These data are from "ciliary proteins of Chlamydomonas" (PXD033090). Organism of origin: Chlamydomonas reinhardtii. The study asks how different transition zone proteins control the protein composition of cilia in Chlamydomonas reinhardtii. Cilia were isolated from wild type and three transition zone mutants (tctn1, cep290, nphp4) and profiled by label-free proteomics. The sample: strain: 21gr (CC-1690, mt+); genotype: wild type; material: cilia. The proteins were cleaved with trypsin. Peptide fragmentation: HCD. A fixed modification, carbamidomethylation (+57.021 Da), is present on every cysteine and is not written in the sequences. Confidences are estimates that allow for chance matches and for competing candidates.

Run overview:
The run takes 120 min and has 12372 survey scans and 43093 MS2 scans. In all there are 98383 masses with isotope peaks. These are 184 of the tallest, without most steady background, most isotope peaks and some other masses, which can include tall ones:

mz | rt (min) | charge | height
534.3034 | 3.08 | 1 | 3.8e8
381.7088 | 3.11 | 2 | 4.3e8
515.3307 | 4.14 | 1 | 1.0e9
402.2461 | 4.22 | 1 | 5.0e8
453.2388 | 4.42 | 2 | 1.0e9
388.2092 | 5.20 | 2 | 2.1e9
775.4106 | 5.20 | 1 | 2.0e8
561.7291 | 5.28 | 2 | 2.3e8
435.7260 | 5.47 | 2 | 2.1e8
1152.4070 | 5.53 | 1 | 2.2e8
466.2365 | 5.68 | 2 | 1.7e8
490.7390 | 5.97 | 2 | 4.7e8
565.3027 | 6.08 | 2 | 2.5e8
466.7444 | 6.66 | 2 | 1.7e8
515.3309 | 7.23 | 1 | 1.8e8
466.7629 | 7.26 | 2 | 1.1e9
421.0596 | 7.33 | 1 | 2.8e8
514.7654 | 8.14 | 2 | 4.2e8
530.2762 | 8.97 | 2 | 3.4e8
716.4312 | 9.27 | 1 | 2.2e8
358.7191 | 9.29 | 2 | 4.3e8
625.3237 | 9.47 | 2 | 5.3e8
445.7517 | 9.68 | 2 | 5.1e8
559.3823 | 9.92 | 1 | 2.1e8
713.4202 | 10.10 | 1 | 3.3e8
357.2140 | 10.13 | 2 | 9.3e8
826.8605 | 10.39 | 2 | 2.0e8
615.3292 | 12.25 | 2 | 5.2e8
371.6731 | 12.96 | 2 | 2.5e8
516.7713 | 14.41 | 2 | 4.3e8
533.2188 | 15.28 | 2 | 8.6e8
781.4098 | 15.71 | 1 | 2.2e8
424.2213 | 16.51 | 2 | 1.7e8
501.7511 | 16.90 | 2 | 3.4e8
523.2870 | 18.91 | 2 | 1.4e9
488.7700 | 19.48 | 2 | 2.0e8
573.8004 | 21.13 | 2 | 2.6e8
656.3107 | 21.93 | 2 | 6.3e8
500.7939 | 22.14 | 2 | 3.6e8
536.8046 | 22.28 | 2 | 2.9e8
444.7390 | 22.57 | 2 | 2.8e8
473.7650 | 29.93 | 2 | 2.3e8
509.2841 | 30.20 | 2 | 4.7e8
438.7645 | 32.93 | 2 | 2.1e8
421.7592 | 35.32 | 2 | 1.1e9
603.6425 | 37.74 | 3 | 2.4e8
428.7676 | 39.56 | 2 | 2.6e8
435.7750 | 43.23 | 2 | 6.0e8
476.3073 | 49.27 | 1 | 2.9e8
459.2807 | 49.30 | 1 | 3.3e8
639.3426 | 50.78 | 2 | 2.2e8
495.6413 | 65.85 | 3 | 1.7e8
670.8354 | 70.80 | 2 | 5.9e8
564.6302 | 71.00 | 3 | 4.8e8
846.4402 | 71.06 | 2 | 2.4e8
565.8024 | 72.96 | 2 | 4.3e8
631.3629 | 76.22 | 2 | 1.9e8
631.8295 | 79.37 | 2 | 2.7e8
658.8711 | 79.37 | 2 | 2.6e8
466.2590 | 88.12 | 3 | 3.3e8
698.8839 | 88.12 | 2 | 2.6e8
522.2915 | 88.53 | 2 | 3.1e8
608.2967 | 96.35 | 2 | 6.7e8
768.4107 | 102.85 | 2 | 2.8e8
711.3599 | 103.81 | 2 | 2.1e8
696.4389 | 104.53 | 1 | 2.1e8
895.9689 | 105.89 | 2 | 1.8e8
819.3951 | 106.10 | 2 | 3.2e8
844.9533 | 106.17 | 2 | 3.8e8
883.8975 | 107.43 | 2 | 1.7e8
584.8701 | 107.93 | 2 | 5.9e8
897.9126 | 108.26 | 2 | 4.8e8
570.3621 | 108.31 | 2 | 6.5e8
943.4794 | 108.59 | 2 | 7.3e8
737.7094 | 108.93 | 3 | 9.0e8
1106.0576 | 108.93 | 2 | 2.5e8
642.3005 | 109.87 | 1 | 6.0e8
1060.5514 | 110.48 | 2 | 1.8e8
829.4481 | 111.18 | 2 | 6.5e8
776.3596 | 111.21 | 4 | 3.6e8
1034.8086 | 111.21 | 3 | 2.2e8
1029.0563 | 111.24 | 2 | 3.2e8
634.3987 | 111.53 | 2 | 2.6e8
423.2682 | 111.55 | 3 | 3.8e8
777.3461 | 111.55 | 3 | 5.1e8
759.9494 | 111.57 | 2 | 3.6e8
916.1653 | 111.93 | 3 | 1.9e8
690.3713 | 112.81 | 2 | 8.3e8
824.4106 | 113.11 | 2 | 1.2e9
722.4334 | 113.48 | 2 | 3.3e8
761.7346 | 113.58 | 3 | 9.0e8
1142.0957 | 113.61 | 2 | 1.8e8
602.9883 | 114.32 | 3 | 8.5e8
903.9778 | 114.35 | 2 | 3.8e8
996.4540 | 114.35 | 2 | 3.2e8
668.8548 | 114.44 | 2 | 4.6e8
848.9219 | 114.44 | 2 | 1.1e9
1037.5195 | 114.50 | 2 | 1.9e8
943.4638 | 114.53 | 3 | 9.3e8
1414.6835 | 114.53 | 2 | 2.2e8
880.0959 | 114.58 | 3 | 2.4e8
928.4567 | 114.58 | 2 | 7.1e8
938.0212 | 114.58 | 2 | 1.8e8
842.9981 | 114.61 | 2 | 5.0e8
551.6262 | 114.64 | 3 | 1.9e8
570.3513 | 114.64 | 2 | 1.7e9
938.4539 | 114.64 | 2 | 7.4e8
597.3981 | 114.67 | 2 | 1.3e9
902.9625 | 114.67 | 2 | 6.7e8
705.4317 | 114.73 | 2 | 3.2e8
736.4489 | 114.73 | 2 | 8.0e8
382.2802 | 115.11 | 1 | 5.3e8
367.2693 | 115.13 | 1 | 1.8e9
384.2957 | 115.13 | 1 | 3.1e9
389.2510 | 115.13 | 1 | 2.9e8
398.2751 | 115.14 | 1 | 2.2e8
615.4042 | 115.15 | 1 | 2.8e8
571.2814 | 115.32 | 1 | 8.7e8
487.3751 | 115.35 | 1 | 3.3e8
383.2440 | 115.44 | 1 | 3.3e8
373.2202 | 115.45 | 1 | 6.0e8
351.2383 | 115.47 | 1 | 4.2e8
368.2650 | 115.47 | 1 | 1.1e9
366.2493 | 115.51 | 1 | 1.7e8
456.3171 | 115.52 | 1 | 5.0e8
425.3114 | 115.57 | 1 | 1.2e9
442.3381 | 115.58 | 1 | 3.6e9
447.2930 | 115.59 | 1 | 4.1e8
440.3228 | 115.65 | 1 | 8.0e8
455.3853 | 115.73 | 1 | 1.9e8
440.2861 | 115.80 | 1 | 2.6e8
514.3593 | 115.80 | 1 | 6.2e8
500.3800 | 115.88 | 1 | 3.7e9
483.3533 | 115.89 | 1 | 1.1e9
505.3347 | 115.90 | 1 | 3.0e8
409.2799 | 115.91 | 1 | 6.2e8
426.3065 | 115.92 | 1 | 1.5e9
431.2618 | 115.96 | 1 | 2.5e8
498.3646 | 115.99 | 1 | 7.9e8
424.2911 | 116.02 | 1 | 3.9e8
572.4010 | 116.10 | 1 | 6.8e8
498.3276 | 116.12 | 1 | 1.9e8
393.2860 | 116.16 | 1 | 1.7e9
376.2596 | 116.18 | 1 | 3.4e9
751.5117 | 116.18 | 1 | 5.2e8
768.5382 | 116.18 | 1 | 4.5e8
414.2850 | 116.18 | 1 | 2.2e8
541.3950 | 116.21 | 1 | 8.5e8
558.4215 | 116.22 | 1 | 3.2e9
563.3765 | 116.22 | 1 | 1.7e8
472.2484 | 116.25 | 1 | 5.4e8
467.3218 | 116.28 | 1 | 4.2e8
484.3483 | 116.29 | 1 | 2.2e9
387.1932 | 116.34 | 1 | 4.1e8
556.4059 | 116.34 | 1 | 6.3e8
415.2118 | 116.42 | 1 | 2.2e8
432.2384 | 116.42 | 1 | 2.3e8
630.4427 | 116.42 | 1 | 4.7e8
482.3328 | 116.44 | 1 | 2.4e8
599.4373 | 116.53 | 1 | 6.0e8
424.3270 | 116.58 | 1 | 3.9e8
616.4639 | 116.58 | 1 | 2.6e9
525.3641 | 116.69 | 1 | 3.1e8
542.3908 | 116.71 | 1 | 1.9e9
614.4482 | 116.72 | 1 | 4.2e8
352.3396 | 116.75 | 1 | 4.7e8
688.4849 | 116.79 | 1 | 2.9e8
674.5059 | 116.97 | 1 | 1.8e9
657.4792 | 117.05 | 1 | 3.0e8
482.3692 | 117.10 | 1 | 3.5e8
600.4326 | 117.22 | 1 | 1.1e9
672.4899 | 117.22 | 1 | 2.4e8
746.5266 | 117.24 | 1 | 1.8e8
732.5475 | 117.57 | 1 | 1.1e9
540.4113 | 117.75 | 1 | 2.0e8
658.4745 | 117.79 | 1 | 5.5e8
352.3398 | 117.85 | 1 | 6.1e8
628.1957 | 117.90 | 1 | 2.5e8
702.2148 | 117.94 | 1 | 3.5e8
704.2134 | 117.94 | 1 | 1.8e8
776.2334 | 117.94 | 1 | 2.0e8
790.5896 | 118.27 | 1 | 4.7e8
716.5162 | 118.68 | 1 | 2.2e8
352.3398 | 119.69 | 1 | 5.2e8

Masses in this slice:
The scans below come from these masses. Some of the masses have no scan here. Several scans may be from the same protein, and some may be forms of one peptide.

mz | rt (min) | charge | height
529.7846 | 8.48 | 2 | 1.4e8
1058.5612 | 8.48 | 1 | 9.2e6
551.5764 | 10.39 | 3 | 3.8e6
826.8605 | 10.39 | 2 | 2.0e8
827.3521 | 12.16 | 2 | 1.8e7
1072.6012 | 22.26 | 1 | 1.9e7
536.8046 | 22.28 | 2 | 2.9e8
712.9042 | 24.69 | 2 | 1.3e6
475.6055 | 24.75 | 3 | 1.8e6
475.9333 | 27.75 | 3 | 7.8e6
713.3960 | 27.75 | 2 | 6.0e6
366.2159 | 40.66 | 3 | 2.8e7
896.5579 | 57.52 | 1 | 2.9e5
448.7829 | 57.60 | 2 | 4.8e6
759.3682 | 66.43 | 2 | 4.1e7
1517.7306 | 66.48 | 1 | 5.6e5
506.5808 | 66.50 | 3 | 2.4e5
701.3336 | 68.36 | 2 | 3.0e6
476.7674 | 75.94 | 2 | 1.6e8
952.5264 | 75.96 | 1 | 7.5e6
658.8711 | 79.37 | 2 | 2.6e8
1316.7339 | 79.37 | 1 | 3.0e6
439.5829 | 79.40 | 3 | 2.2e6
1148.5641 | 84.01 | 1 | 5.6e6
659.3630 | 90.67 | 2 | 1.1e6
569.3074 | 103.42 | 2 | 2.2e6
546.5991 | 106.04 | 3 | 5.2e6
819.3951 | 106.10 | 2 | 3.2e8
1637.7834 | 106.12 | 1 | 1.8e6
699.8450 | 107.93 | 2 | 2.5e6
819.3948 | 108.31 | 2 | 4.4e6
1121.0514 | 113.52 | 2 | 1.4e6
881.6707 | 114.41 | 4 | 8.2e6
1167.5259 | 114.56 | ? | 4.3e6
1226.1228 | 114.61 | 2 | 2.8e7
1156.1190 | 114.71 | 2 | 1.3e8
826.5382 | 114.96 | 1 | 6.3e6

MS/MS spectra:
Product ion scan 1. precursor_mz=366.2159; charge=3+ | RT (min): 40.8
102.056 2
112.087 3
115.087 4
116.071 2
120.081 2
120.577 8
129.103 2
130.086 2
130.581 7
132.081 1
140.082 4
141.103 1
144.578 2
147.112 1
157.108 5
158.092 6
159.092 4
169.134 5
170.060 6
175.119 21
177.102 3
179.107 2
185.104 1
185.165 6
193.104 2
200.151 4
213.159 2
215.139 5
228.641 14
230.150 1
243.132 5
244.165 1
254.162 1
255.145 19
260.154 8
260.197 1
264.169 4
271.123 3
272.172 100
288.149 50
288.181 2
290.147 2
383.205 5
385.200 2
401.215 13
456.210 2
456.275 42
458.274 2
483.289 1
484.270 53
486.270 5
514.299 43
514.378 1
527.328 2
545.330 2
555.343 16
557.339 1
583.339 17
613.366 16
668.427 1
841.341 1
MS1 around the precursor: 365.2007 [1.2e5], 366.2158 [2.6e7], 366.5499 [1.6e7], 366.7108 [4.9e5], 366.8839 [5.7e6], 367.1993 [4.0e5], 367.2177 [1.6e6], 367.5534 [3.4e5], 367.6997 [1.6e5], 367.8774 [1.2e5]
Candidate peptides:
1. RMPVVIEPR [confident]
Labelled peaks: {"102.056": "E immonium", "112.087": "R-NH3 immonium", "144.578": "b_2 2+", "157.108": "y_1-H2O", "158.092": "y_1-NH3", "175.119": "y_1", "185.165": "VI-CO internal", "193.104": "b_3 2+", "213.159": "VI internal", "215.139": "IE-CO internal", "243.132": "IE internal", "254.162": "y_2-H2O", "255.145": "y_2-NH3", "260.154": "a_2", "271.123": "b_2-NH3", "272.172": "y_2", "288.149": "b_2", "383.205": "y_3-H2O", "385.200": "b_3", "401.215": "y_3", "456.275": "a_4", "484.270": "b_4", "514.299": "y_4", "555.343": "a_5", "583.339": "b_5", "613.366": "y_5"}

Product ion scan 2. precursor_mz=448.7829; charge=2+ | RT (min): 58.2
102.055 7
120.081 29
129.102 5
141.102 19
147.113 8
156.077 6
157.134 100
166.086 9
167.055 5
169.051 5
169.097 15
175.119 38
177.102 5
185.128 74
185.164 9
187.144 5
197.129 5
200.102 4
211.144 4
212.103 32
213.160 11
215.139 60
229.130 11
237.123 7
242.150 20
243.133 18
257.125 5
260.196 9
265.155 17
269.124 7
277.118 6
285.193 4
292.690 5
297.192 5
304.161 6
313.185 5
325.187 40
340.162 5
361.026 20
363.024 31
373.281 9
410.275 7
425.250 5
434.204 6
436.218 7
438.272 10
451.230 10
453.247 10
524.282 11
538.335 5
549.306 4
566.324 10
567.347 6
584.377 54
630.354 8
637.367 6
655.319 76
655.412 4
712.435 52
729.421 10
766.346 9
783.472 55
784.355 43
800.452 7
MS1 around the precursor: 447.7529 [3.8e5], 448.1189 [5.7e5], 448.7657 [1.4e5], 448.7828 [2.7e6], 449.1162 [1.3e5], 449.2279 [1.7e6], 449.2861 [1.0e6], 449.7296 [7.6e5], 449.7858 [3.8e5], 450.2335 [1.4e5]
Candidate peptides:
1. IAGAPNLLK [confident]
Labelled peaks: {"129.102": "y_1-H2O", "147.113": "y_1", "157.134": "a_2", "185.128": "b_2", "200.102": "AGA internal", "242.150": "b_3", "260.196": "y_2", "285.193": "a_4", "292.690": "y_5 2+", "313.185": "b_4", "325.187": "PNL internal", "340.162": "GAPN internal", "373.281": "y_3", "438.272": "PNLL internal", "524.282": "b_6", "567.347": "y_5-NH3", "584.377": "y_5", "637.367": "b_7", "655.412": "y_6", "712.435": "y_7", "783.472": "y_8"}

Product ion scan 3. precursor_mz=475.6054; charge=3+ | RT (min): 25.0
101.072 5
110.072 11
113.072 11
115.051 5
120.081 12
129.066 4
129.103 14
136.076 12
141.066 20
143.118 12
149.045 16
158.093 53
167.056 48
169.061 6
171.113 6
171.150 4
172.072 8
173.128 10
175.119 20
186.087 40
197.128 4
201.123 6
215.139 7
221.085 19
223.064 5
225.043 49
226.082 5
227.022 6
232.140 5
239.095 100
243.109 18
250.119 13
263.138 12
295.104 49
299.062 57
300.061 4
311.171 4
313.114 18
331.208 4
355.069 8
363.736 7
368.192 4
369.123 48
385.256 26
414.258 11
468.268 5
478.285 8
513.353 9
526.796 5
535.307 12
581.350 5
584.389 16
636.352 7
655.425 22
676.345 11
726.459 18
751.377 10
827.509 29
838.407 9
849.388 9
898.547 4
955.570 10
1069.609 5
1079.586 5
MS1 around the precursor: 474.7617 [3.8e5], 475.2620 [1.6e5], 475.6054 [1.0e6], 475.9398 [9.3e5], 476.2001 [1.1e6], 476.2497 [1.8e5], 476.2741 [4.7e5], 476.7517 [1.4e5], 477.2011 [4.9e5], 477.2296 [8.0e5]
Candidate peptides:
1. NAGLNGATAAAKPLR [confident]
Labelled peaks: {"158.093": "a_2", "169.061": "b_2-NH3", "175.119": "y_1", "186.087": "b_2", "226.082": "b_3-NH3", "243.109": "b_3", "363.736": "y_7 2+", "385.256": "y_3", "414.258": "y_8 2+", "478.285": "y_10 2+", "513.353": "y_4", "526.796": "y_11-NH3 2+", "535.307": "y_11 2+", "584.389": "y_5", "655.425": "y_6", "726.459": "y_7", "827.509": "y_8", "898.547": "y_9", "955.570": "y_10", "1069.609": "y_11"}

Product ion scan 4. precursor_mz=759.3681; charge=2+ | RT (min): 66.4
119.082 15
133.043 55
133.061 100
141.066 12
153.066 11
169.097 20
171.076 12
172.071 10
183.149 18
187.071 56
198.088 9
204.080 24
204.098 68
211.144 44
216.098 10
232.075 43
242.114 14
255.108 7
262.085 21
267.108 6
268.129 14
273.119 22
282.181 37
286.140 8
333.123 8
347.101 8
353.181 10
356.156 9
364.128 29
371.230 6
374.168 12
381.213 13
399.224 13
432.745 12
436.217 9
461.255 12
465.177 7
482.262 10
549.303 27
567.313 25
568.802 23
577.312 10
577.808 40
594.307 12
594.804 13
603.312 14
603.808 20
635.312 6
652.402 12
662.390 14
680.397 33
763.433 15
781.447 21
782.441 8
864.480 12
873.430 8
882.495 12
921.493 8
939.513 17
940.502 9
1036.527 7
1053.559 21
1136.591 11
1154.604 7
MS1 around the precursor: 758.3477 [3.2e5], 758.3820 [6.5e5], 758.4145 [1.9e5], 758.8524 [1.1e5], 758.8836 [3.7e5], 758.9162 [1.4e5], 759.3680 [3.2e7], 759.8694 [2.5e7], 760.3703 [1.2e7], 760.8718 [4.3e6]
Candidate peptides:
1. LPAPSTITTGNTCAN [confident]
Labelled peaks: {"133.043": "C(cam) immonium", "133.061": "y_1", "169.097": "PA internal", "172.071": "GN internal", "183.149": "a_2", "187.071": "y_2-NH3", "198.088": "NT-H2O internal", "204.080": "CA-CO internal", "204.098": "y_2", "211.144": "b_2", "216.098": "NT internal", "232.075": "CA internal", "255.108": "TGN-H2O internal", "262.085": "TC internal", "268.129": "PST-H2O internal", "273.119": "TGN internal", "282.181": "b_3", "286.140": "PST internal", "333.123": "TCA internal", "347.101": "y_3-NH3", "353.181": "PAPS internal", "364.128": "y_3", "374.168": "TTGN internal", "399.224": "PSTI internal", "465.177": "y_4", "549.303": "b_6-H2O", "567.313": "b_6", "652.402": "a_7", "662.390": "b_7-H2O", "680.397": "b_7", "763.433": "b_8-H2O", "781.447": "b_8", "864.480": "b_9-H2O", "882.495": "b_9", "939.513": "b_10", "1036.527": "b_11-NH3", "1053.559": "b_11", "1136.591": "b_12-H2O", "1154.604": "b_12"}

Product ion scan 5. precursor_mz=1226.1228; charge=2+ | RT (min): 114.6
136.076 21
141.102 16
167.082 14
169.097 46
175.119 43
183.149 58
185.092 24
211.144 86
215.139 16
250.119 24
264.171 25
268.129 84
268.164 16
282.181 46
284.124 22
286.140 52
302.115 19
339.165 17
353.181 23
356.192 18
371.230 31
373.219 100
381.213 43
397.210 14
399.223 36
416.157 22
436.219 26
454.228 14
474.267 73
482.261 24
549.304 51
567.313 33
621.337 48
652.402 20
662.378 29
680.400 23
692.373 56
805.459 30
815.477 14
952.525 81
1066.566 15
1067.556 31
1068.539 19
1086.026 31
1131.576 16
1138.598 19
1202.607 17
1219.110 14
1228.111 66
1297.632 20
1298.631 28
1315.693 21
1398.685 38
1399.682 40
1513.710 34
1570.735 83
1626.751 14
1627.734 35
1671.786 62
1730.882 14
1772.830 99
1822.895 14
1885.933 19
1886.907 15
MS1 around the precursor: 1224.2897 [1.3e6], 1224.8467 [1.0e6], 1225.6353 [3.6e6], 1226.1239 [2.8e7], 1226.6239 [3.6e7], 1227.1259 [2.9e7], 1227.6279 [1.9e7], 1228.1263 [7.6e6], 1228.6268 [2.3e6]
Compared with scan 4, the neutral mass is about 933.51 Da heavier. The peaks in common include scan 4's b_2, b_3, b_6 and b_7. Shifted by that mass: that scan's y_1 to 1066.566 (y_9 here), y_3 to 1297.632 (y_11 here), y_4 to 1398.685 (y_12 here).
Candidate peptides:
1. LPAPSTITTGNTCANFLAFTPTR [confident]
Labelled peaks: {"175.119": "y_1", "183.149": "a_2", "211.144": "b_2", "264.171": "b_3-H2O", "268.129": "PST-H2O internal", "282.181": "b_3", "286.140": "PST internal", "353.181": "PAPS internal", "356.192": "y_3-NH3", "373.219": "y_3", "399.223": "PSTI internal", "454.228": "PAPST internal", "474.267": "y_4", "549.304": "b_6-H2O", "567.313": "b_6", "621.337": "y_5", "652.402": "a_7", "680.400": "b_7", "692.373": "y_6", "805.459": "y_7", "952.525": "y_8", "1066.566": "y_9", "1297.632": "y_11", "1298.631": "y_11 M+1", "1398.685": "y_12", "1399.682": "y_12 M+1"}

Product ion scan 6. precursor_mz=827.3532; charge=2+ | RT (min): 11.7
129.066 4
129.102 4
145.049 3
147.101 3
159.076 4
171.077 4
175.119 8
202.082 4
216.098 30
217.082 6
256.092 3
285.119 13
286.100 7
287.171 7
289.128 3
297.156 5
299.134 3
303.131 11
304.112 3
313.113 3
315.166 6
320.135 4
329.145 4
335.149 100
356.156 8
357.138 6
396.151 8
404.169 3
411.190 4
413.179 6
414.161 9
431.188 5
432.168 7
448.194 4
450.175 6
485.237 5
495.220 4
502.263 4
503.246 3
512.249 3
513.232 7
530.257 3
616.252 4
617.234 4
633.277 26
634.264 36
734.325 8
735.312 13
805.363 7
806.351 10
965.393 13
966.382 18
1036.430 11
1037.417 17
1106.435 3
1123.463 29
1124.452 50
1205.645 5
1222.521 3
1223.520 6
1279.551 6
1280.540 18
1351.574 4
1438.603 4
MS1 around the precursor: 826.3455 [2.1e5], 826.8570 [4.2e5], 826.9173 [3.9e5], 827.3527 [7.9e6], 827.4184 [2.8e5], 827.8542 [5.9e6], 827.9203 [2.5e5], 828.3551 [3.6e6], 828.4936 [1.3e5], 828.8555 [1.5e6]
Candidate peptides:
1. TNSAGVSACATPSN(+0.98)CR [confident]
Labelled peaks: {"129.066": "AG internal", "159.076": "SA internal", "175.119": "y_1", "202.082": "NS internal", "216.098": "b_2", "285.119": "b_3-H2O", "286.100": "b_3-NH3", "303.131": "b_3", "315.166": "SAGV internal", "335.149": "y_2", "356.156": "b_4-H2O", "357.138": "b_4-NH3", "413.179": "b_5-H2O", "414.161": "b_5-NH3", "431.188": "b_5", "432.168": "y_3-H2O", "450.175": "y_3", "502.263": "a_6", "512.249": "b_6-H2O", "513.232": "b_6-NH3", "530.257": "b_6", "616.252": "y_5-H2O", "617.234": "y_5-NH3", "634.264": "y_5", "735.312": "y_6", "806.351": "y_7", "966.382": "y_8", "1037.417": "y_9", "1106.435": "y_10-H2O", "1124.452": "y_10", "1223.520": "y_11", "1280.540": "y_12", "1351.574": "y_13", "1438.603": "y_14"}

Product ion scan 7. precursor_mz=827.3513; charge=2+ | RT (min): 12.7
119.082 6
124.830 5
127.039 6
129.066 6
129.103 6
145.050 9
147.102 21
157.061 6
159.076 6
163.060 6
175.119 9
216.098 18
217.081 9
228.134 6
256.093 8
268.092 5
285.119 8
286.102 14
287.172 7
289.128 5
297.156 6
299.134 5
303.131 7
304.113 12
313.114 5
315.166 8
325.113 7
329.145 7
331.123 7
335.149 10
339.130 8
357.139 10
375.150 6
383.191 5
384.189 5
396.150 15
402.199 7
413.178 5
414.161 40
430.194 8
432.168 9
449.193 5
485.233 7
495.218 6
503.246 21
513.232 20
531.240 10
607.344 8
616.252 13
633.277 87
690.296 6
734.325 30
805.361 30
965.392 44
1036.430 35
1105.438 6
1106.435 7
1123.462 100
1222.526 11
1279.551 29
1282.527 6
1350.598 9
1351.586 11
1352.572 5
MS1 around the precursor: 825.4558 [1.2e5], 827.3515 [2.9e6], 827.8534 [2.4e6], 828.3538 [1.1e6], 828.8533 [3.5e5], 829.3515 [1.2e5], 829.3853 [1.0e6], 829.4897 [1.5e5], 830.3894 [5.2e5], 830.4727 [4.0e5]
Candidate peptides:
1. TN(+0.98)SAGVSACATPSNCR [fairly confident]
Labelled peaks: {"129.066": "AG internal", "159.076": "SA internal", "175.119": "y_1", "216.098": "SAG internal", "217.081": "b_2", "228.134": "AGV internal", "286.102": "b_3-H2O", "299.134": "PSN internal", "304.113": "b_3", "315.166": "SAGV internal", "331.123": "N(+0.98)SAG internal", "335.149": "y_2", "357.139": "b_4-H2O", "375.150": "b_4", "414.161": "b_5-H2O", "432.168": "b_5", "449.193": "y_3", "503.246": "a_6", "513.232": "b_6-H2O", "531.240": "b_6", "616.252": "y_5-NH3", "633.277": "y_5", "734.325": "y_6", "805.361": "y_7", "965.392": "y_8", "1036.430": "y_9", "1106.435": "y_10-NH3", "1123.462": "y_10", "1222.526": "y_11", "1279.551": "y_12", "1350.598": "y_13"}

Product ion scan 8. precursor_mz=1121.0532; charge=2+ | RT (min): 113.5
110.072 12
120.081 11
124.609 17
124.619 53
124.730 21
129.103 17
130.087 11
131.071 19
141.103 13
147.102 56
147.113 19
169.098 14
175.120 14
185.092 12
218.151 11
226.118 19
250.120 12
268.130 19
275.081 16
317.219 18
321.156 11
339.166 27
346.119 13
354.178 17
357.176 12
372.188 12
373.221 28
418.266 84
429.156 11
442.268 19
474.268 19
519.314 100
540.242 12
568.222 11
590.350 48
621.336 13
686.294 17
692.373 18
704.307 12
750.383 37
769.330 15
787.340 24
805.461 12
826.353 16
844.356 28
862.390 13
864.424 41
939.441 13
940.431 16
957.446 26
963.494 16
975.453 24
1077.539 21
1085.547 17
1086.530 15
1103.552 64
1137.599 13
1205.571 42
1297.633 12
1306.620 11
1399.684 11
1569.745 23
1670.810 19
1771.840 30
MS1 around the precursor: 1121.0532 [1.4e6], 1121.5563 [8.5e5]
Relative to scan 5, the neutral mass is about 210.14 Da lighter. Recurring here: that scan's y_1, y_3, y_4, y_5, y_6, y_7 and y_11. Shifted by that mass: that scan's b_6 to 357.176 (b_4 here).
Candidate peptides:
1. APSTITTGNTCANFLAFTPTR [confident]
Labelled peaks: {"120.081": "F immonium", "141.103": "a_2", "169.098": "b_2", "175.120": "y_1", "339.166": "b_4-H2O", "346.119": "CAN internal", "357.176": "b_4", "373.221": "y_3", "474.268": "y_4", "621.336": "y_5", "692.373": "y_6", "805.461": "y_7", "1085.547": "y_20 2+", "1137.599": "y_10", "1297.633": "y_11", "1569.745": "y_14", "1670.810": "y_15", "1771.840": "y_16"}

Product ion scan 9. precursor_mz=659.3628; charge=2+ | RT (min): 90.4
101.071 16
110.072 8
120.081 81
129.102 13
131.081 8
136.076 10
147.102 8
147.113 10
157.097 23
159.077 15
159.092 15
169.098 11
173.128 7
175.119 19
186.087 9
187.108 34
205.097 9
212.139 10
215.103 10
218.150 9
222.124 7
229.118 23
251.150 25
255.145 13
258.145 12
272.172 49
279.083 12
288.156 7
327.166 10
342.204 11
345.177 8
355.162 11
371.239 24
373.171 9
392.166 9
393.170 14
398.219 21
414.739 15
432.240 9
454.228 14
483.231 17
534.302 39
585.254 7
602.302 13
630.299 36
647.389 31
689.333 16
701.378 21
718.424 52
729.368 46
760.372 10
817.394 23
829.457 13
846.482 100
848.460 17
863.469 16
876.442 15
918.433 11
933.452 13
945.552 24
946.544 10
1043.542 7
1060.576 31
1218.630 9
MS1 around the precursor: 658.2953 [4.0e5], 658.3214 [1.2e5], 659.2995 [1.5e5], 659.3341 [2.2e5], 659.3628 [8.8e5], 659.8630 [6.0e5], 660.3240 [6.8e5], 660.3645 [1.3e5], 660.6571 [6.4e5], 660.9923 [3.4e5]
Candidate peptides:
1. VGTN(+0.98)VQALYVPR [confident]
Labelled peaks: {"101.071": "Q immonium", "129.102": "a_2", "131.081": "GT-CO internal", "136.076": "Y immonium", "157.097": "b_2", "159.077": "GT internal", "175.119": "y_1", "187.108": "N(+0.98)V-CO internal", "215.103": "N(+0.98)V internal", "255.145": "y_2-NH3", "258.145": "b_3", "272.172": "y_2", "345.177": "a_4", "355.162": "b_4-H2O", "371.239": "y_3", "373.171": "b_4", "454.228": "b_5-H2O", "534.302": "y_4", "647.389": "y_5", "718.424": "y_6", "829.457": "y_7-NH3", "846.482": "y_7", "945.552": "y_8", "1043.542": "y_9-NH3", "1060.576": "y_9"}

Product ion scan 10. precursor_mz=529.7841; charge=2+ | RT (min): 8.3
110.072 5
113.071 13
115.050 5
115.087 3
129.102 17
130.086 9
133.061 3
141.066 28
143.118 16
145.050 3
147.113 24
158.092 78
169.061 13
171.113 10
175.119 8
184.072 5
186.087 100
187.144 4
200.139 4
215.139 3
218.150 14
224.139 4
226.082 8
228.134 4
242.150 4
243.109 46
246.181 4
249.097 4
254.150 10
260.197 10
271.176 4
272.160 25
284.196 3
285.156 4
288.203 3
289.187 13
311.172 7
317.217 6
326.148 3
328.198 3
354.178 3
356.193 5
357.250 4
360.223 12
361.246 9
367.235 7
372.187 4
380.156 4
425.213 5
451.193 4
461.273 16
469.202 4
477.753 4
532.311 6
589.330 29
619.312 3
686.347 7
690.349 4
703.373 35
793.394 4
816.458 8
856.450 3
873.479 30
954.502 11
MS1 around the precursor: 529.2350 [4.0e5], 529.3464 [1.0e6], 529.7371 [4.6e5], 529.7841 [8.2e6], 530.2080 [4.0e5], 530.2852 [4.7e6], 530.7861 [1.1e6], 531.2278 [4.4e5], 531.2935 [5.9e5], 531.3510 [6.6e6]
Against scan 3, this peptide measures about 366.24 Da lighter. Recurring here: scan 3's b_2 and b_3. Moved by the same mass: scan 3's y_4 to 147.113 (y_1 here), y_5 to 218.150 (y_2 here), y_6 to 289.187 (y_3 here), y_7 to 360.223 (y_4 here), y_8 to 461.273 (y_5 here).
Candidate peptides:
1. NAGLNGATAAAK [confident]
Labelled peaks: {"129.102": "y_1-H2O", "130.086": "y_1-NH3", "143.118": "GL-CO internal", "147.113": "y_1", "158.092": "a_2", "169.061": "b_2-NH3", "171.113": "GL internal", "186.087": "b_2", "200.139": "y_2-H2O", "218.150": "y_2", "226.082": "b_3-NH3", "228.134": "LN internal", "242.150": "AGL internal", "243.109": "b_3", "271.176": "y_3-H2O", "272.160": "y_3-NH3", "285.156": "GLN internal", "289.187": "y_3", "328.198": "a_4", "356.193": "b_4", "360.223": "y_4", "461.273": "y_5", "532.311": "y_6", "589.330": "y_7", "686.347": "y_8-NH3", "703.373": "y_8", "816.458": "y_9", "856.450": "y_10-NH3", "873.479": "y_10"}

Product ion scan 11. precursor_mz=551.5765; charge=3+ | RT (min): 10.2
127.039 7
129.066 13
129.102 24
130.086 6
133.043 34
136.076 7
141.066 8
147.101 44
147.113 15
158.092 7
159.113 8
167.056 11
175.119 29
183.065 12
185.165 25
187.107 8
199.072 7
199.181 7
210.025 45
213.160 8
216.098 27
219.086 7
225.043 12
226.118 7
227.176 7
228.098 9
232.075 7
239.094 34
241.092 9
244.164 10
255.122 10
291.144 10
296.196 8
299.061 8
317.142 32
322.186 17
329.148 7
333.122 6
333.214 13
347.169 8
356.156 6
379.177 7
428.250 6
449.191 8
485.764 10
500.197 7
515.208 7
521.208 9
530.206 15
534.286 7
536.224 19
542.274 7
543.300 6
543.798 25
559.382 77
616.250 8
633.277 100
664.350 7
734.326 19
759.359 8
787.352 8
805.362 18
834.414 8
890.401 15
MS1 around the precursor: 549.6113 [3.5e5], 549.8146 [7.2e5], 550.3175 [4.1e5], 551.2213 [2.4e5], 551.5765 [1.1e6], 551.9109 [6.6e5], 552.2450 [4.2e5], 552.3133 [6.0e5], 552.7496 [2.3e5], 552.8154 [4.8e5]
Against scan 7, the neutral mass is about 0.98 Da lighter. Recurring here: that scan's y_1, y_3, y_5, y_6 and y_7. Moved by the same mass: that scan's b_2 to 216.098.
Candidate peptides:
1. TNSAGVSACATPSNCR [fairly confident]
Labelled peaks: {"133.043": "C(cam) immonium", "158.092": "y_1-NH3", "175.119": "y_1", "199.072": "b_2-NH3", "216.098": "b_2", "317.142": "y_5 2+", "333.122": "CAT internal", "356.156": "b_4-H2O", "449.191": "y_3", "536.224": "y_4", "616.250": "y_5-NH3", "633.277": "y_5", "734.326": "y_6", "787.352": "y_7-H2O", "805.362": "y_7"}

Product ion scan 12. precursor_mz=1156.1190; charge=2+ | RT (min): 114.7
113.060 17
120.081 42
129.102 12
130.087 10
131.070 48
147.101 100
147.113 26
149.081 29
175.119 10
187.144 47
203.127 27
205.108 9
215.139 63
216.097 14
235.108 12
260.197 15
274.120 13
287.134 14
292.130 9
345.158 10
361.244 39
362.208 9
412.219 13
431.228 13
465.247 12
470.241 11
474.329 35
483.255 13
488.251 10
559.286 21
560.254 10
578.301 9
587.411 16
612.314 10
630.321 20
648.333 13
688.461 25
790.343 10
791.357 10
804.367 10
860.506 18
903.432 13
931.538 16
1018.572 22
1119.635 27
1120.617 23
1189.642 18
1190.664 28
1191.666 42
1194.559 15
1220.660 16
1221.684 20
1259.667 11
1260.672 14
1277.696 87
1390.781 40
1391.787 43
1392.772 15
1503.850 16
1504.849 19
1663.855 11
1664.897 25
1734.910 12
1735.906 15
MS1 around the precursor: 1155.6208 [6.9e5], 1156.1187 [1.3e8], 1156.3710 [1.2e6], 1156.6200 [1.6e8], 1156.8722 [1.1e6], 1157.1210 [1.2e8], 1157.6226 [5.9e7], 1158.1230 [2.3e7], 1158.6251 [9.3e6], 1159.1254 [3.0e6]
Candidate peptides:
1. TLFSGAACLLGTTSAGDTLLTIK [confident]
Labelled peaks: {"120.081": "F immonium", "129.102": "y_1-H2O", "130.087": "y_1-NH3", "147.113": "y_1", "187.144": "a_2", "215.139": "b_2", "216.097": "SGA internal", "235.108": "FS internal", "260.197": "y_2", "274.120": "CL internal", "287.134": "SGAA internal", "292.130": "FSG internal", "345.158": "ACL internal", "361.244": "y_3", "362.208": "b_3", "431.228": "b_4-H2O", "474.329": "y_4", "488.251": "b_5-H2O", "559.286": "b_6-H2O", "587.411": "y_5", "630.321": "b_7-H2O", "648.333": "b_7", "688.461": "y_6", "790.343": "b_8-H2O", "860.506": "y_8", "903.432": "b_9-H2O", "931.538": "y_9", "1018.572": "y_10", "1119.635": "y_11", "1220.660": "y_12", "1259.667": "y_13-H2O", "1260.672": "y_13-NH3", "1277.696": "y_13", "1390.781": "y_14", "1391.787": "y_14 M+1", "1503.850": "y_15", "1504.849": "y_15 M+1", "1734.910": "y_17", "1735.906": "y_17 M+1"}

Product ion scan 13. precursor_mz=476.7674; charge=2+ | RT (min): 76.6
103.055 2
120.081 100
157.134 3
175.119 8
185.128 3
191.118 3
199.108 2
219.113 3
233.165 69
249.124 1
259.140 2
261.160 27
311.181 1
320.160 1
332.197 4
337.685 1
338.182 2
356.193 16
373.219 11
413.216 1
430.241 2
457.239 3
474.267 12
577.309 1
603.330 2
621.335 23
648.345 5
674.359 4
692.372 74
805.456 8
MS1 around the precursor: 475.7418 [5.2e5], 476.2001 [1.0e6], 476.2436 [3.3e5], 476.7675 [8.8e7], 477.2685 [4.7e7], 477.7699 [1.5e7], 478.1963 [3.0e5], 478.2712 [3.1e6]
Relative to scan 8, this peptide measures about 1288.57 Da lighter. Recurring here: that scan's y_1, y_3, y_4, y_5, y_6 and y_7.
Candidate peptides:
1. FLAFTPTR [confident]
Labelled peaks: {"120.081": "F immonium", "157.134": "LA-CO internal", "175.119": "y_1", "185.128": "LA internal", "191.118": "AF-CO internal", "199.108": "TP internal", "219.113": "AF internal", "233.165": "a_2", "249.124": "FT internal", "259.140": "y_2-NH3", "261.160": "b_2", "320.160": "AFT internal", "332.197": "b_3", "337.685": "y_6-H2O 2+", "356.193": "y_3-NH3", "373.219": "y_3", "457.239": "y_4-NH3", "474.267": "y_4", "603.330": "y_5-H2O", "621.335": "y_5", "674.359": "y_6-H2O", "692.372": "y_6", "805.456": "y_7"}

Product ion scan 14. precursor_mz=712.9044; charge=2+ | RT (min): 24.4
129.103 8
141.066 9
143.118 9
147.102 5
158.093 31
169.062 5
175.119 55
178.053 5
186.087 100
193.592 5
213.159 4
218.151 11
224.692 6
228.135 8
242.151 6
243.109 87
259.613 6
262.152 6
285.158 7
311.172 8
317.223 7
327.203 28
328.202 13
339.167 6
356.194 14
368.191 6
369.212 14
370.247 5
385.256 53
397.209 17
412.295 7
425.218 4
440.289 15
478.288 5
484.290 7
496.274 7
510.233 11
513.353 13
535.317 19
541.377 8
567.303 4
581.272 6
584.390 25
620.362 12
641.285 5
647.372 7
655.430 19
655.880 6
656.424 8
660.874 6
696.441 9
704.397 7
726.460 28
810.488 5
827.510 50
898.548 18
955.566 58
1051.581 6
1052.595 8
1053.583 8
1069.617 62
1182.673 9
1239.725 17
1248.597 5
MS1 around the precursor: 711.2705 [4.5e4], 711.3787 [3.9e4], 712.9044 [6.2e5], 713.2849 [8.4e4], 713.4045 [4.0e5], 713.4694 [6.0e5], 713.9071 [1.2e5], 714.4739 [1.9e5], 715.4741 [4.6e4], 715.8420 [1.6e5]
Same neutral mass as scan 3, in a different charge state. The peaks in common include scan 3's y_6, y_7, y_8, y_9, y_10, y_10 2+, y_11 and y_11 2+.
Candidate peptides:
1. NAGLNGATAAAKPLR [confident]
Labelled peaks: {"158.093": "a_2", "169.062": "b_2-NH3", "175.119": "y_1", "186.087": "b_2", "228.135": "LN internal", "242.151": "AGL internal", "243.109": "b_3", "285.158": "GLN internal", "339.167": "b_4-NH3", "356.194": "b_4", "385.256": "y_3", "478.288": "y_10 2+", "510.233": "b_6-NH3", "513.353": "y_4", "535.317": "y_11 2+", "581.272": "b_7-NH3", "584.390": "y_5", "620.362": "y_13 2+", "647.372": "y_14-NH3 2+", "655.430": "y_6", "655.880": "y_14 2+", "704.397": "precursor-NH3 2+", "726.460": "y_7", "810.488": "y_8-NH3", "827.510": "y_8", "898.548": "y_9", "955.566": "y_10", "1052.595": "y_11-NH3", "1069.617": "y_11", "1239.725": "y_13"}

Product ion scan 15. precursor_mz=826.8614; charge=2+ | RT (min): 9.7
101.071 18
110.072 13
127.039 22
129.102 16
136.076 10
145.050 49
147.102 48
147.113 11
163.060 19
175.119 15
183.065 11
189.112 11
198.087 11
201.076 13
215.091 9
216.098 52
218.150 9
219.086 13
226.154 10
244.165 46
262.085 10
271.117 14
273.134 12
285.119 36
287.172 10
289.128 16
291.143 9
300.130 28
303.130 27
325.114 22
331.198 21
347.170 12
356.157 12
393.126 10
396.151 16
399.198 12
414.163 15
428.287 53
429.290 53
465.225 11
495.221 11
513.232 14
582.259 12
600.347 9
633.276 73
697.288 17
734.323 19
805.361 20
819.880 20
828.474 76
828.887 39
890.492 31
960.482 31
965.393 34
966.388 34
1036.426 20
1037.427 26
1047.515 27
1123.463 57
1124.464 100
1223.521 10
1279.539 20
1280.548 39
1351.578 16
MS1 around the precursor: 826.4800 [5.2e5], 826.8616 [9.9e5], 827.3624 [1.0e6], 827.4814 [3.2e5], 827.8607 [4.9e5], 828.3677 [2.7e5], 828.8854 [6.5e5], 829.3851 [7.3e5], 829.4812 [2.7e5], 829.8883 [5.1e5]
The same neutral mass as scan 11, at another charge and at about the same time. Recurring here: that scan's b_2, y_1, y_5, y_6 and y_7.
Candidate peptides:
1. TNSAGVSACATPSNCR [confident]
Labelled peaks: {"175.119": "y_1", "198.087": "b_2-H2O", "216.098": "b_2", "285.119": "b_3-H2O", "303.130": "b_3", "356.157": "b_4-H2O", "414.163": "b_5-NH3", "513.232": "b_6-NH3", "633.276": "y_5", "734.323": "y_6", "805.361": "y_7", "965.393": "y_8", "966.388": "y_8 M+1", "1036.426": "y_9", "1123.463": "y_10", "1279.539": "y_12"}

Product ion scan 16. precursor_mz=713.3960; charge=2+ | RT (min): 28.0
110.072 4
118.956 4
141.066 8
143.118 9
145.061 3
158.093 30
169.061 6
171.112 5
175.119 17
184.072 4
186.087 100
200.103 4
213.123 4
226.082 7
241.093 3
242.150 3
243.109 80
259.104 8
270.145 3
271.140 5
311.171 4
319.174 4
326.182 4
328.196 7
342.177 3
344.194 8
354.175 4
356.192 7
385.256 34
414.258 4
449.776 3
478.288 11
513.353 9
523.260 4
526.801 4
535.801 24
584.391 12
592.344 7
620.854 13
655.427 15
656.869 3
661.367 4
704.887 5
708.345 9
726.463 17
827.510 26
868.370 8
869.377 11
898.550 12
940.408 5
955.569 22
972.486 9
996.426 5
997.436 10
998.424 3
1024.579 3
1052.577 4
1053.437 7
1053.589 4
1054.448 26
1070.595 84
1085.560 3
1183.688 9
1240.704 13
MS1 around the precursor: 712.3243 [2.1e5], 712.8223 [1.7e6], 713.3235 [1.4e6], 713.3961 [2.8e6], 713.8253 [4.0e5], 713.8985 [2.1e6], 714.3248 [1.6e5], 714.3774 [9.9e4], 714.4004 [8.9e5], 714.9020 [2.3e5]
Compared with scan 3, the neutral mass is about 0.98 Da heavier. Recurring here: that scan's y_5, y_6, y_7, y_8, y_8 2+, y_9, y_10 and y_10 2+. Moved by the same mass, divided by the ion's charge: that scan's y_11 to 1070.595, y_11 2+ to 535.801.
Candidate peptides:
1. NAGLN(+0.98)GATAAAKPLR [confident]
Labelled peaks: {"143.118": "GL-CO internal", "158.093": "a_2", "169.061": "b_2-NH3", "171.112": "GL internal", "175.119": "y_1", "186.087": "b_2", "226.082": "b_3-NH3", "242.150": "AGL internal", "243.109": "b_3", "328.196": "a_4", "356.192": "b_4", "385.256": "y_3", "414.258": "y_8 2+", "449.776": "y_9 2+", "478.288": "y_10 2+", "513.353": "y_4", "526.801": "y_11-H2O 2+", "535.801": "y_11 2+", "584.391": "y_5", "592.344": "y_12 2+", "620.854": "y_13 2+", "655.427": "y_6", "704.887": "precursor-NH3 2+", "726.463": "y_7", "827.510": "y_8", "898.550": "y_9", "955.569": "y_10", "1052.577": "y_11-H2O", "1053.589": "y_11-H2O M+1", "1070.595": "y_11", "1183.688": "y_12", "1240.704": "y_13"}

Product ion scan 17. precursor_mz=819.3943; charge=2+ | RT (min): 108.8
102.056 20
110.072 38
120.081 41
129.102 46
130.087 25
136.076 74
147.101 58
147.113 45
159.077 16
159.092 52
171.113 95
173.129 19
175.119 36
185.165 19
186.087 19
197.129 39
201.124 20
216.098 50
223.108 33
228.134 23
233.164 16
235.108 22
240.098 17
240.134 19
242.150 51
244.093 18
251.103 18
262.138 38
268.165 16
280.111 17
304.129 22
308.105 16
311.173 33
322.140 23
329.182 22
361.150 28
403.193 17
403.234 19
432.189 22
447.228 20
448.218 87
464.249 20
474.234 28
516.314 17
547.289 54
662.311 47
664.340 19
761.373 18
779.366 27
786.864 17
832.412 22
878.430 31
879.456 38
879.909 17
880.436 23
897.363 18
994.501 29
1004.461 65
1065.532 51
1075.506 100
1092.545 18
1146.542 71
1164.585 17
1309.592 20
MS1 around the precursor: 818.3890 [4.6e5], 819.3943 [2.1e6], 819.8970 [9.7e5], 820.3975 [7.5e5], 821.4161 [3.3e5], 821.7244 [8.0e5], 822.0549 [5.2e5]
Candidate peptides:
1. LGASYAAGDAVDVWDK [confident]
Labelled peaks: {"129.102": "y_1-H2O", "130.087": "y_1-NH3", "136.076": "Y immonium", "147.113": "y_1", "159.077": "AS internal", "159.092": "W immonium", "171.113": "b_2", "216.098": "GAS internal", "223.108": "SY-CO internal", "235.108": "YA internal", "242.150": "b_3", "244.093": "AGD internal", "251.103": "SY internal", "262.138": "y_2", "304.129": "ASY-H2O internal", "311.173": "b_4-H2O", "322.140": "ASY internal", "329.182": "b_4", "448.218": "y_3", "474.234": "y_8 2+", "547.289": "y_4", "662.311": "y_5", "761.373": "y_6", "832.412": "y_7", "1004.461": "y_9", "1075.506": "y_10", "1146.542": "y_11", "1309.592": "y_12"}

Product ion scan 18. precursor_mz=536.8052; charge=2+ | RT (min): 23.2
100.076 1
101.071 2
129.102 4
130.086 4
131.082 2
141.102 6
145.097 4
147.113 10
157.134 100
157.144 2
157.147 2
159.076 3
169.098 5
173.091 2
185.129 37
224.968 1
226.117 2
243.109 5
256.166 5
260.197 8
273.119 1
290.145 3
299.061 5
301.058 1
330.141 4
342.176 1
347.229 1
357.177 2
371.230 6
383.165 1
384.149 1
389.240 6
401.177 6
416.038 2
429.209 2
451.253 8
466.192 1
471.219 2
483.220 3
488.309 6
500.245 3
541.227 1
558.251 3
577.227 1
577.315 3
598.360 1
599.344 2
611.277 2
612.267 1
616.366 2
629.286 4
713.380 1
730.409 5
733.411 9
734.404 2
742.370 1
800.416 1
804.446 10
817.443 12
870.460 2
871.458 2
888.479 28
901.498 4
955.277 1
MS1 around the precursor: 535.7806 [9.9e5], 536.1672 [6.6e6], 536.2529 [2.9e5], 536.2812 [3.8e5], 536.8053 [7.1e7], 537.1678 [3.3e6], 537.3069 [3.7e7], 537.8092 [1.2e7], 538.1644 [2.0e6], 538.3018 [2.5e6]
Candidate peptides:
1. AIASNQVEIK [confident]
Labelled peaks: {"101.071": "Q immonium", "129.102": "y_1-H2O", "130.086": "y_1-NH3", "131.082": "AS-CO internal", "147.113": "y_1", "157.134": "a_2", "159.076": "AS internal", "185.129": "b_2", "243.109": "NQ internal", "256.166": "b_3", "260.197": "y_2", "273.119": "ASN internal", "330.141": "SNQ internal", "342.176": "NQV internal", "357.177": "QVE internal", "371.230": "y_3-H2O", "389.240": "y_3", "401.177": "ASNQ internal", "429.209": "SNQV internal", "471.219": "NQVE internal", "488.309": "y_4", "598.360": "y_5-H2O", "599.344": "y_5-NH3", "616.366": "y_5", "713.380": "y_6-NH3", "730.409": "y_6", "800.416": "y_7-NH3", "817.443": "y_7", "871.458": "y_8-NH3", "888.479": "y_8"}
Looks chimeric with: ATPAGVTESIK/2 at m/z 537.30, with b_2 173.091, y_3 347.229, y_7 733.411, y_8 804.446, y_9 901.498

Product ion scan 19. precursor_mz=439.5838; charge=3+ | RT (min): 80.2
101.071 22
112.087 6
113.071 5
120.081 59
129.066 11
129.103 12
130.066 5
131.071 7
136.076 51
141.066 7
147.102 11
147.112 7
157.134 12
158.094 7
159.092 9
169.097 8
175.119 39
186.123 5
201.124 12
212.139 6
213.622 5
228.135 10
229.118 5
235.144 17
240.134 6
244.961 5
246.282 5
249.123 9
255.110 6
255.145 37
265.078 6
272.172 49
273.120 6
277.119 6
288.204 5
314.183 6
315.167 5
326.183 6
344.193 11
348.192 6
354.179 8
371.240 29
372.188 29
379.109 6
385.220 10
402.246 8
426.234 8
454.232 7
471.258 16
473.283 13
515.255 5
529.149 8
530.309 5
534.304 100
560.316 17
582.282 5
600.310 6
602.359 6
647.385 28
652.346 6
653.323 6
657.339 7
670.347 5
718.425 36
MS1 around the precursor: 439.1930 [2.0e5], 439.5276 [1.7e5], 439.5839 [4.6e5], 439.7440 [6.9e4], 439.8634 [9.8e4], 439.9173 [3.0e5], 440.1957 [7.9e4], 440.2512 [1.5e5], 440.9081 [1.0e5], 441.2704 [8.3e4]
Against scan 9, this peptide measures about 0.98 Da lighter. The peaks in common include scan 9's y_1, y_2, y_3, y_4, y_5 and y_6. Moved by the same mass: scan 9's b_4 to 372.188.
Candidate peptides:
1. VGTNVQALYVPR [confident]
Labelled peaks: {"101.071": "Q immonium", "112.087": "R-NH3 immonium", "129.103": "a_2", "136.076": "Y immonium", "158.094": "y_1-NH3", "175.119": "y_1", "186.123": "y_3 2+", "228.135": "VQ internal", "240.134": "b_3-H2O", "255.110": "GTN-H2O internal", "255.145": "y_2-NH3", "272.172": "y_2", "273.120": "GTN internal", "315.167": "TNV internal", "344.193": "a_4", "348.192": "ALY internal", "354.179": "b_4-H2O", "371.240": "y_3", "372.188": "b_4", "454.232": "b_5-NH3", "471.258": "b_5", "473.283": "y_8 2+", "530.309": "y_9 2+", "534.304": "y_4", "582.282": "b_6-NH3", "647.385": "y_5", "652.346": "b_7-H2O", "653.323": "b_7-NH3", "670.347": "b_7", "718.425": "y_6"}

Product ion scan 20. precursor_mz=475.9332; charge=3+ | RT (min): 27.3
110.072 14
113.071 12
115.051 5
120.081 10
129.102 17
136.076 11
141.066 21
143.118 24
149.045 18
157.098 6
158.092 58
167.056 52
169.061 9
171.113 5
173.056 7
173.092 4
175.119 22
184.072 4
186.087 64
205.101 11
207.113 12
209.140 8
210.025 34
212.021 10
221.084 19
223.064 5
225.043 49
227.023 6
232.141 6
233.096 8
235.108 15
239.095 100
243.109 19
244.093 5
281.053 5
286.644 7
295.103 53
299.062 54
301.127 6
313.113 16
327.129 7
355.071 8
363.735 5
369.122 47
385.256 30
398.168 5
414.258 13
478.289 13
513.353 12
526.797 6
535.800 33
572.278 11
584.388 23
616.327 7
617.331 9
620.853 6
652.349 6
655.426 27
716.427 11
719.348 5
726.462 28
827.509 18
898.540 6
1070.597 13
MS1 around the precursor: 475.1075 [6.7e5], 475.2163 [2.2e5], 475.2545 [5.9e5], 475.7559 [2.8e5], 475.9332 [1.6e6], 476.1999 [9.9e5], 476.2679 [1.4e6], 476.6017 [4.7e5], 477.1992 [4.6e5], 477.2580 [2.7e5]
Same neutral mass as scan 16, in a different charge state. Shared peaks include scan 16's y_7, y_8, y_8 2+, y_9, y_10 2+, y_11, y_11 2+ and y_13 2+.
Candidate peptides:
1. NAGLN(+0.98)GATAAAKPLR [confident]
Labelled peaks: {"158.092": "a_2", "169.061": "b_2-NH3", "175.119": "y_1", "186.087": "b_2", "243.109": "b_3", "244.093": "N(+0.98)GA internal", "363.735": "y_7 2+", "385.256": "y_3", "414.258": "y_8 2+", "478.289": "y_10 2+", "513.353": "y_4", "526.797": "y_11-H2O 2+", "535.800": "y_11 2+", "584.388": "y_5", "617.331": "b_14-H2O 2+", "620.853": "y_13 2+", "655.426": "y_6", "726.462": "y_7", "827.509": "y_8", "898.540": "y_9", "1070.597": "y_11"}

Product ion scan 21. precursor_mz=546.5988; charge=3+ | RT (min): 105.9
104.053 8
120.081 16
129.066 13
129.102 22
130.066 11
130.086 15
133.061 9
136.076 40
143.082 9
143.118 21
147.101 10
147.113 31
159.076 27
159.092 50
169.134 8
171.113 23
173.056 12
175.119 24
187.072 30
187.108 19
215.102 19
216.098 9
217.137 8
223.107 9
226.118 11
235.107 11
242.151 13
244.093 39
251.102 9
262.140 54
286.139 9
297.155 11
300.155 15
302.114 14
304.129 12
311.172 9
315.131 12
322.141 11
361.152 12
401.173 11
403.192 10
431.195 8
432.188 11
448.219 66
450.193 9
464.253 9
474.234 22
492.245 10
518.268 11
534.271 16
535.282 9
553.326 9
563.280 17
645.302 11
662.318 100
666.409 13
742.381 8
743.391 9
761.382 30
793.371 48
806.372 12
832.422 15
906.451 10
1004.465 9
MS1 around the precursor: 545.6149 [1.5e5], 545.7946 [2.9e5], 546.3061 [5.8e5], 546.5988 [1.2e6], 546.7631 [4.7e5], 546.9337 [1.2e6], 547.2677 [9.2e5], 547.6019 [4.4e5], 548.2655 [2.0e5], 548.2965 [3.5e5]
Same neutral mass as scan 17, at another charge, but 3 min earlier. The peaks in common include scan 17's y_1, y_2, y_3, y_5, y_6, y_7, y_8 2+ and y_9.
Candidate peptides:
1. LGASYAAGDAVDVWDK [confident]
Labelled peaks: {"129.066": "GA internal", "129.102": "y_1-H2O", "130.086": "y_1-NH3", "136.076": "Y immonium", "143.082": "AA internal", "143.118": "a_2", "147.113": "y_1", "159.076": "AS internal", "159.092": "W immonium", "171.113": "b_2", "173.056": "GD internal", "187.108": "VD-CO internal", "215.102": "VD internal", "216.098": "y_3-NH3 2+", "223.107": "SY-CO internal", "235.107": "YA internal", "242.151": "b_3", "244.093": "AGD internal", "251.102": "SY internal", "262.140": "y_2", "286.139": "DAV internal", "302.114": "WD internal", "304.129": "ASY-H2O internal", "311.172": "b_4-H2O", "315.131": "AAGD internal", "322.141": "ASY internal", "431.195": "y_3-NH3", "448.219": "y_3", "464.253": "a_5", "474.234": "y_8 2+", "492.245": "b_5", "563.280": "b_6", "662.318": "y_5", "761.382": "y_6", "806.372": "b_9", "832.422": "y_7", "1004.465": "y_9"}
Looks chimeric with: DAIMQMLDR/2 at m/z 546.76, with y_1 175.119, b_2 187.072, b_3 300.155, y_4 534.271, y_6 793.371, y_7 906.451

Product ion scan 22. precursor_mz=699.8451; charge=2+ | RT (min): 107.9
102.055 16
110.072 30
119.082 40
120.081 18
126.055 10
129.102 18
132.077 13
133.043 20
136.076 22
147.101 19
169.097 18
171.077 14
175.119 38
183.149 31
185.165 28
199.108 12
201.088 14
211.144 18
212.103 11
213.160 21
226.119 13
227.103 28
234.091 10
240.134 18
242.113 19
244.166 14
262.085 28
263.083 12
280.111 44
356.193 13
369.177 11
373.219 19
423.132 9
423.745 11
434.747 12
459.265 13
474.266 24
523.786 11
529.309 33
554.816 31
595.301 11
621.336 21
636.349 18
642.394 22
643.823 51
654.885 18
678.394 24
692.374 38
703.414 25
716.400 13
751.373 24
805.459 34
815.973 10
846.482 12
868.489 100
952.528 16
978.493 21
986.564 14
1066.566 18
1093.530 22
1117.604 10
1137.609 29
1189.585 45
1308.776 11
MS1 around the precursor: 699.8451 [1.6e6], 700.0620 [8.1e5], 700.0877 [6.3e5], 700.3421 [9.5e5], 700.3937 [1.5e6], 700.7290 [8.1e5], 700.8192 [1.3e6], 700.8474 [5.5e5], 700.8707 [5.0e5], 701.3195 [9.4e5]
Relative to scan 13, the neutral mass is about 446.16 Da heavier. Recurring here: scan 13's y_1, y_3, y_4, y_5, y_6 and y_7.
Candidate peptides:
1. TCANFLAFTPTR [confident]
Labelled peaks: {"120.081": "F immonium", "133.043": "C(cam) immonium", "175.119": "y_1", "234.091": "a_2", "262.085": "b_2", "356.193": "y_3-NH3", "373.219": "y_3", "474.266": "y_4", "621.336": "y_5", "692.374": "y_6", "805.459": "y_7", "952.528": "y_8", "1066.566": "y_9", "1137.609": "y_10"}

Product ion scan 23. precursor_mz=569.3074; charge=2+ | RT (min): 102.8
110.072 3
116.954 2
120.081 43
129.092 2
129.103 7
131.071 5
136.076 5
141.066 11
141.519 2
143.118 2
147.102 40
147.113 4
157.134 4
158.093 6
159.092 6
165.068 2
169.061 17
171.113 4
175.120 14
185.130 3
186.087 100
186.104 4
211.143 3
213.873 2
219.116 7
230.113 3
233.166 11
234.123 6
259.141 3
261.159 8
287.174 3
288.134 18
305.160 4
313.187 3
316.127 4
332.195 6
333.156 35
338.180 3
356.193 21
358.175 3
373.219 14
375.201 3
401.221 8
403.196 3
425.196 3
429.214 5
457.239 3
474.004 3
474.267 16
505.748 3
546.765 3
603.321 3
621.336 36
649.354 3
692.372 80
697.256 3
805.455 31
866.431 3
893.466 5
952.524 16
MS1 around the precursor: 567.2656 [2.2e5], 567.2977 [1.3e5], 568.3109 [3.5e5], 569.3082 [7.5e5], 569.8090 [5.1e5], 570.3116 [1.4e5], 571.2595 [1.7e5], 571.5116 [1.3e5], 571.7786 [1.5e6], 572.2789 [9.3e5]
Against scan 13, the neutral mass is about 185.08 Da heavier. The peaks in common include that scan's y_1, y_3, y_4, y_5, y_6 and y_7.
Candidate peptides:
1. ANFLAFTPTR [confident]
Labelled peaks: {"120.081": "F immonium", "157.134": "LA-CO internal", "158.093": "a_2", "169.061": "b_2-NH3", "175.120": "y_1", "185.130": "LA internal", "186.087": "b_2", "233.166": "FL-CO internal", "259.141": "y_2-NH3", "261.159": "FL internal", "305.160": "a_3", "316.127": "b_3-NH3", "332.195": "FLA internal", "333.156": "b_3", "338.180": "y_6-NH3 2+", "356.193": "y_3-NH3", "373.219": "y_3", "375.201": "NFL internal", "429.214": "b_4-NH3", "457.239": "y_4-NH3", "474.267": "y_4", "603.321": "y_5-H2O", "621.336": "y_5", "692.372": "y_6", "805.455": "y_7", "952.524": "y_8"}

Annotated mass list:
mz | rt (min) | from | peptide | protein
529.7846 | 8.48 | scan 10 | NAGLNGATAAAK | Uncharacterized protein (A0A2K3DCH9)
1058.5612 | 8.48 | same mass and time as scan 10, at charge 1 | NAGLNGATAAAK | Uncharacterized protein (A0A2K3DCH9)
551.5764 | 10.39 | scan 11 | TNSAGVSACATPSNCR | Uncharacterized protein (A0A2K3DCH9)
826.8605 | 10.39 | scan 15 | TNSAGVSACATPSNCR | Uncharacterized protein (A0A2K3DCH9)
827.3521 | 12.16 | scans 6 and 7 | TNSAGVSACATPSN(+0.98)CR | Uncharacterized protein (A0A2K3DCH9)
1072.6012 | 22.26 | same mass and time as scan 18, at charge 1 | AIASNQVEIK | Uncharacterized protein (A0A2K3DCH9)
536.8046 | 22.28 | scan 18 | AIASNQVEIK | Uncharacterized protein (A0A2K3DCH9)
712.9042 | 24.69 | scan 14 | NAGLNGATAAAKPLR | Uncharacterized protein (A0A2K3DCH9)
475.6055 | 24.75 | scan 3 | NAGLNGATAAAKPLR | Uncharacterized protein (A0A2K3DCH9)
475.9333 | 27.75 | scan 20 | NAGLN(+0.98)GATAAAKPLR | Uncharacterized protein (A0A2K3DCH9)
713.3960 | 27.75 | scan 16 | NAGLN(+0.98)GATAAAKPLR | Uncharacterized protein (A0A2K3DCH9)
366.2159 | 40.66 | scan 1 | RMPVVIEPR | Uncharacterized protein (A0A2K3DCH9)
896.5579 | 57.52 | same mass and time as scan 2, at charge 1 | IAGAPNLLK | Uncharacterized protein (A0A2K3DCH9)
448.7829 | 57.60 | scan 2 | IAGAPNLLK | Uncharacterized protein (A0A2K3DCH9)
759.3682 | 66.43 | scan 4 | LPAPSTITTGNTCAN | Uncharacterized protein (A0A2K3DCH9)
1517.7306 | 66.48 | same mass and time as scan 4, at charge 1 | LPAPSTITTGNTCAN | Uncharacterized protein (A0A2K3DCH9)
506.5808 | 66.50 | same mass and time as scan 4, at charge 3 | LPAPSTITTGNTCAN | Uncharacterized protein (A0A2K3DCH9)
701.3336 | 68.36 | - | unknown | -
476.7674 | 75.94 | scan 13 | FLAFTPTR | Uncharacterized protein (A0A2K3DCH9)
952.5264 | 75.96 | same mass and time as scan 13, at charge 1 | FLAFTPTR | Uncharacterized protein (A0A2K3DCH9)
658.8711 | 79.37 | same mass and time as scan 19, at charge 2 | VGTNVQALYVPR | Uncharacterized protein (A0A2K3DCH9)
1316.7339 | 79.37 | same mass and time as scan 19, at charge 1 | VGTNVQALYVPR | Uncharacterized protein (A0A2K3DCH9)
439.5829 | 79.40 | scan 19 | VGTNVQALYVPR | Uncharacterized protein (A0A2K3DCH9)
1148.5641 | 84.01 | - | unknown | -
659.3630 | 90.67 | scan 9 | VGTN(+0.98)VQALYVPR | Uncharacterized protein (A0A2K3DCH9)
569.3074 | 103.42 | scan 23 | ANFLAFTPTR | Uncharacterized protein (A0A2K3DCH9)
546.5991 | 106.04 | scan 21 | LGASYAAGDAVDVWDK | Uncharacterized protein (A0A2K3DCH9)
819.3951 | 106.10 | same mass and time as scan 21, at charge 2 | LGASYAAGDAVDVWDK | Uncharacterized protein (A0A2K3DCH9)
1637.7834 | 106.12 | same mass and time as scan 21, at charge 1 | LGASYAAGDAVDVWDK | Uncharacterized protein (A0A2K3DCH9)
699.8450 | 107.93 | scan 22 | TCANFLAFTPTR | Uncharacterized protein (A0A2K3DCH9)
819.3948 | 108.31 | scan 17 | LGASYAAGDAVDVWDK | Uncharacterized protein (A0A2K3DCH9)
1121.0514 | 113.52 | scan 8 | APSTITTGNTCANFLAFTPTR | Uncharacterized protein (A0A2K3DCH9)
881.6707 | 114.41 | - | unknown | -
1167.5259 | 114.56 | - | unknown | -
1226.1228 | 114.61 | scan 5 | LPAPSTITTGNTCANFLAFTPTR | Uncharacterized protein (A0A2K3DCH9)
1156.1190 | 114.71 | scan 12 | TLFSGAACLLGTTSAGDTLLTIK | Uncharacterized protein (A0A2K3DCH9)
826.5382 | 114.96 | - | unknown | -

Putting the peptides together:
- Scans 1, 2, 3, 4, 5, 6, 7, 8, 9, 10, 11, 12, 13, 14, 15, 16, 17, 18, 19, 20, 21, 22 and 23: 15 peptides of Uncharacterized protein (CHLRE_09g392867v5, A0A2K3DCH9). These scans cover residues 2496-2528, 2557-2565 and 2641-2731 of its 4389 residues.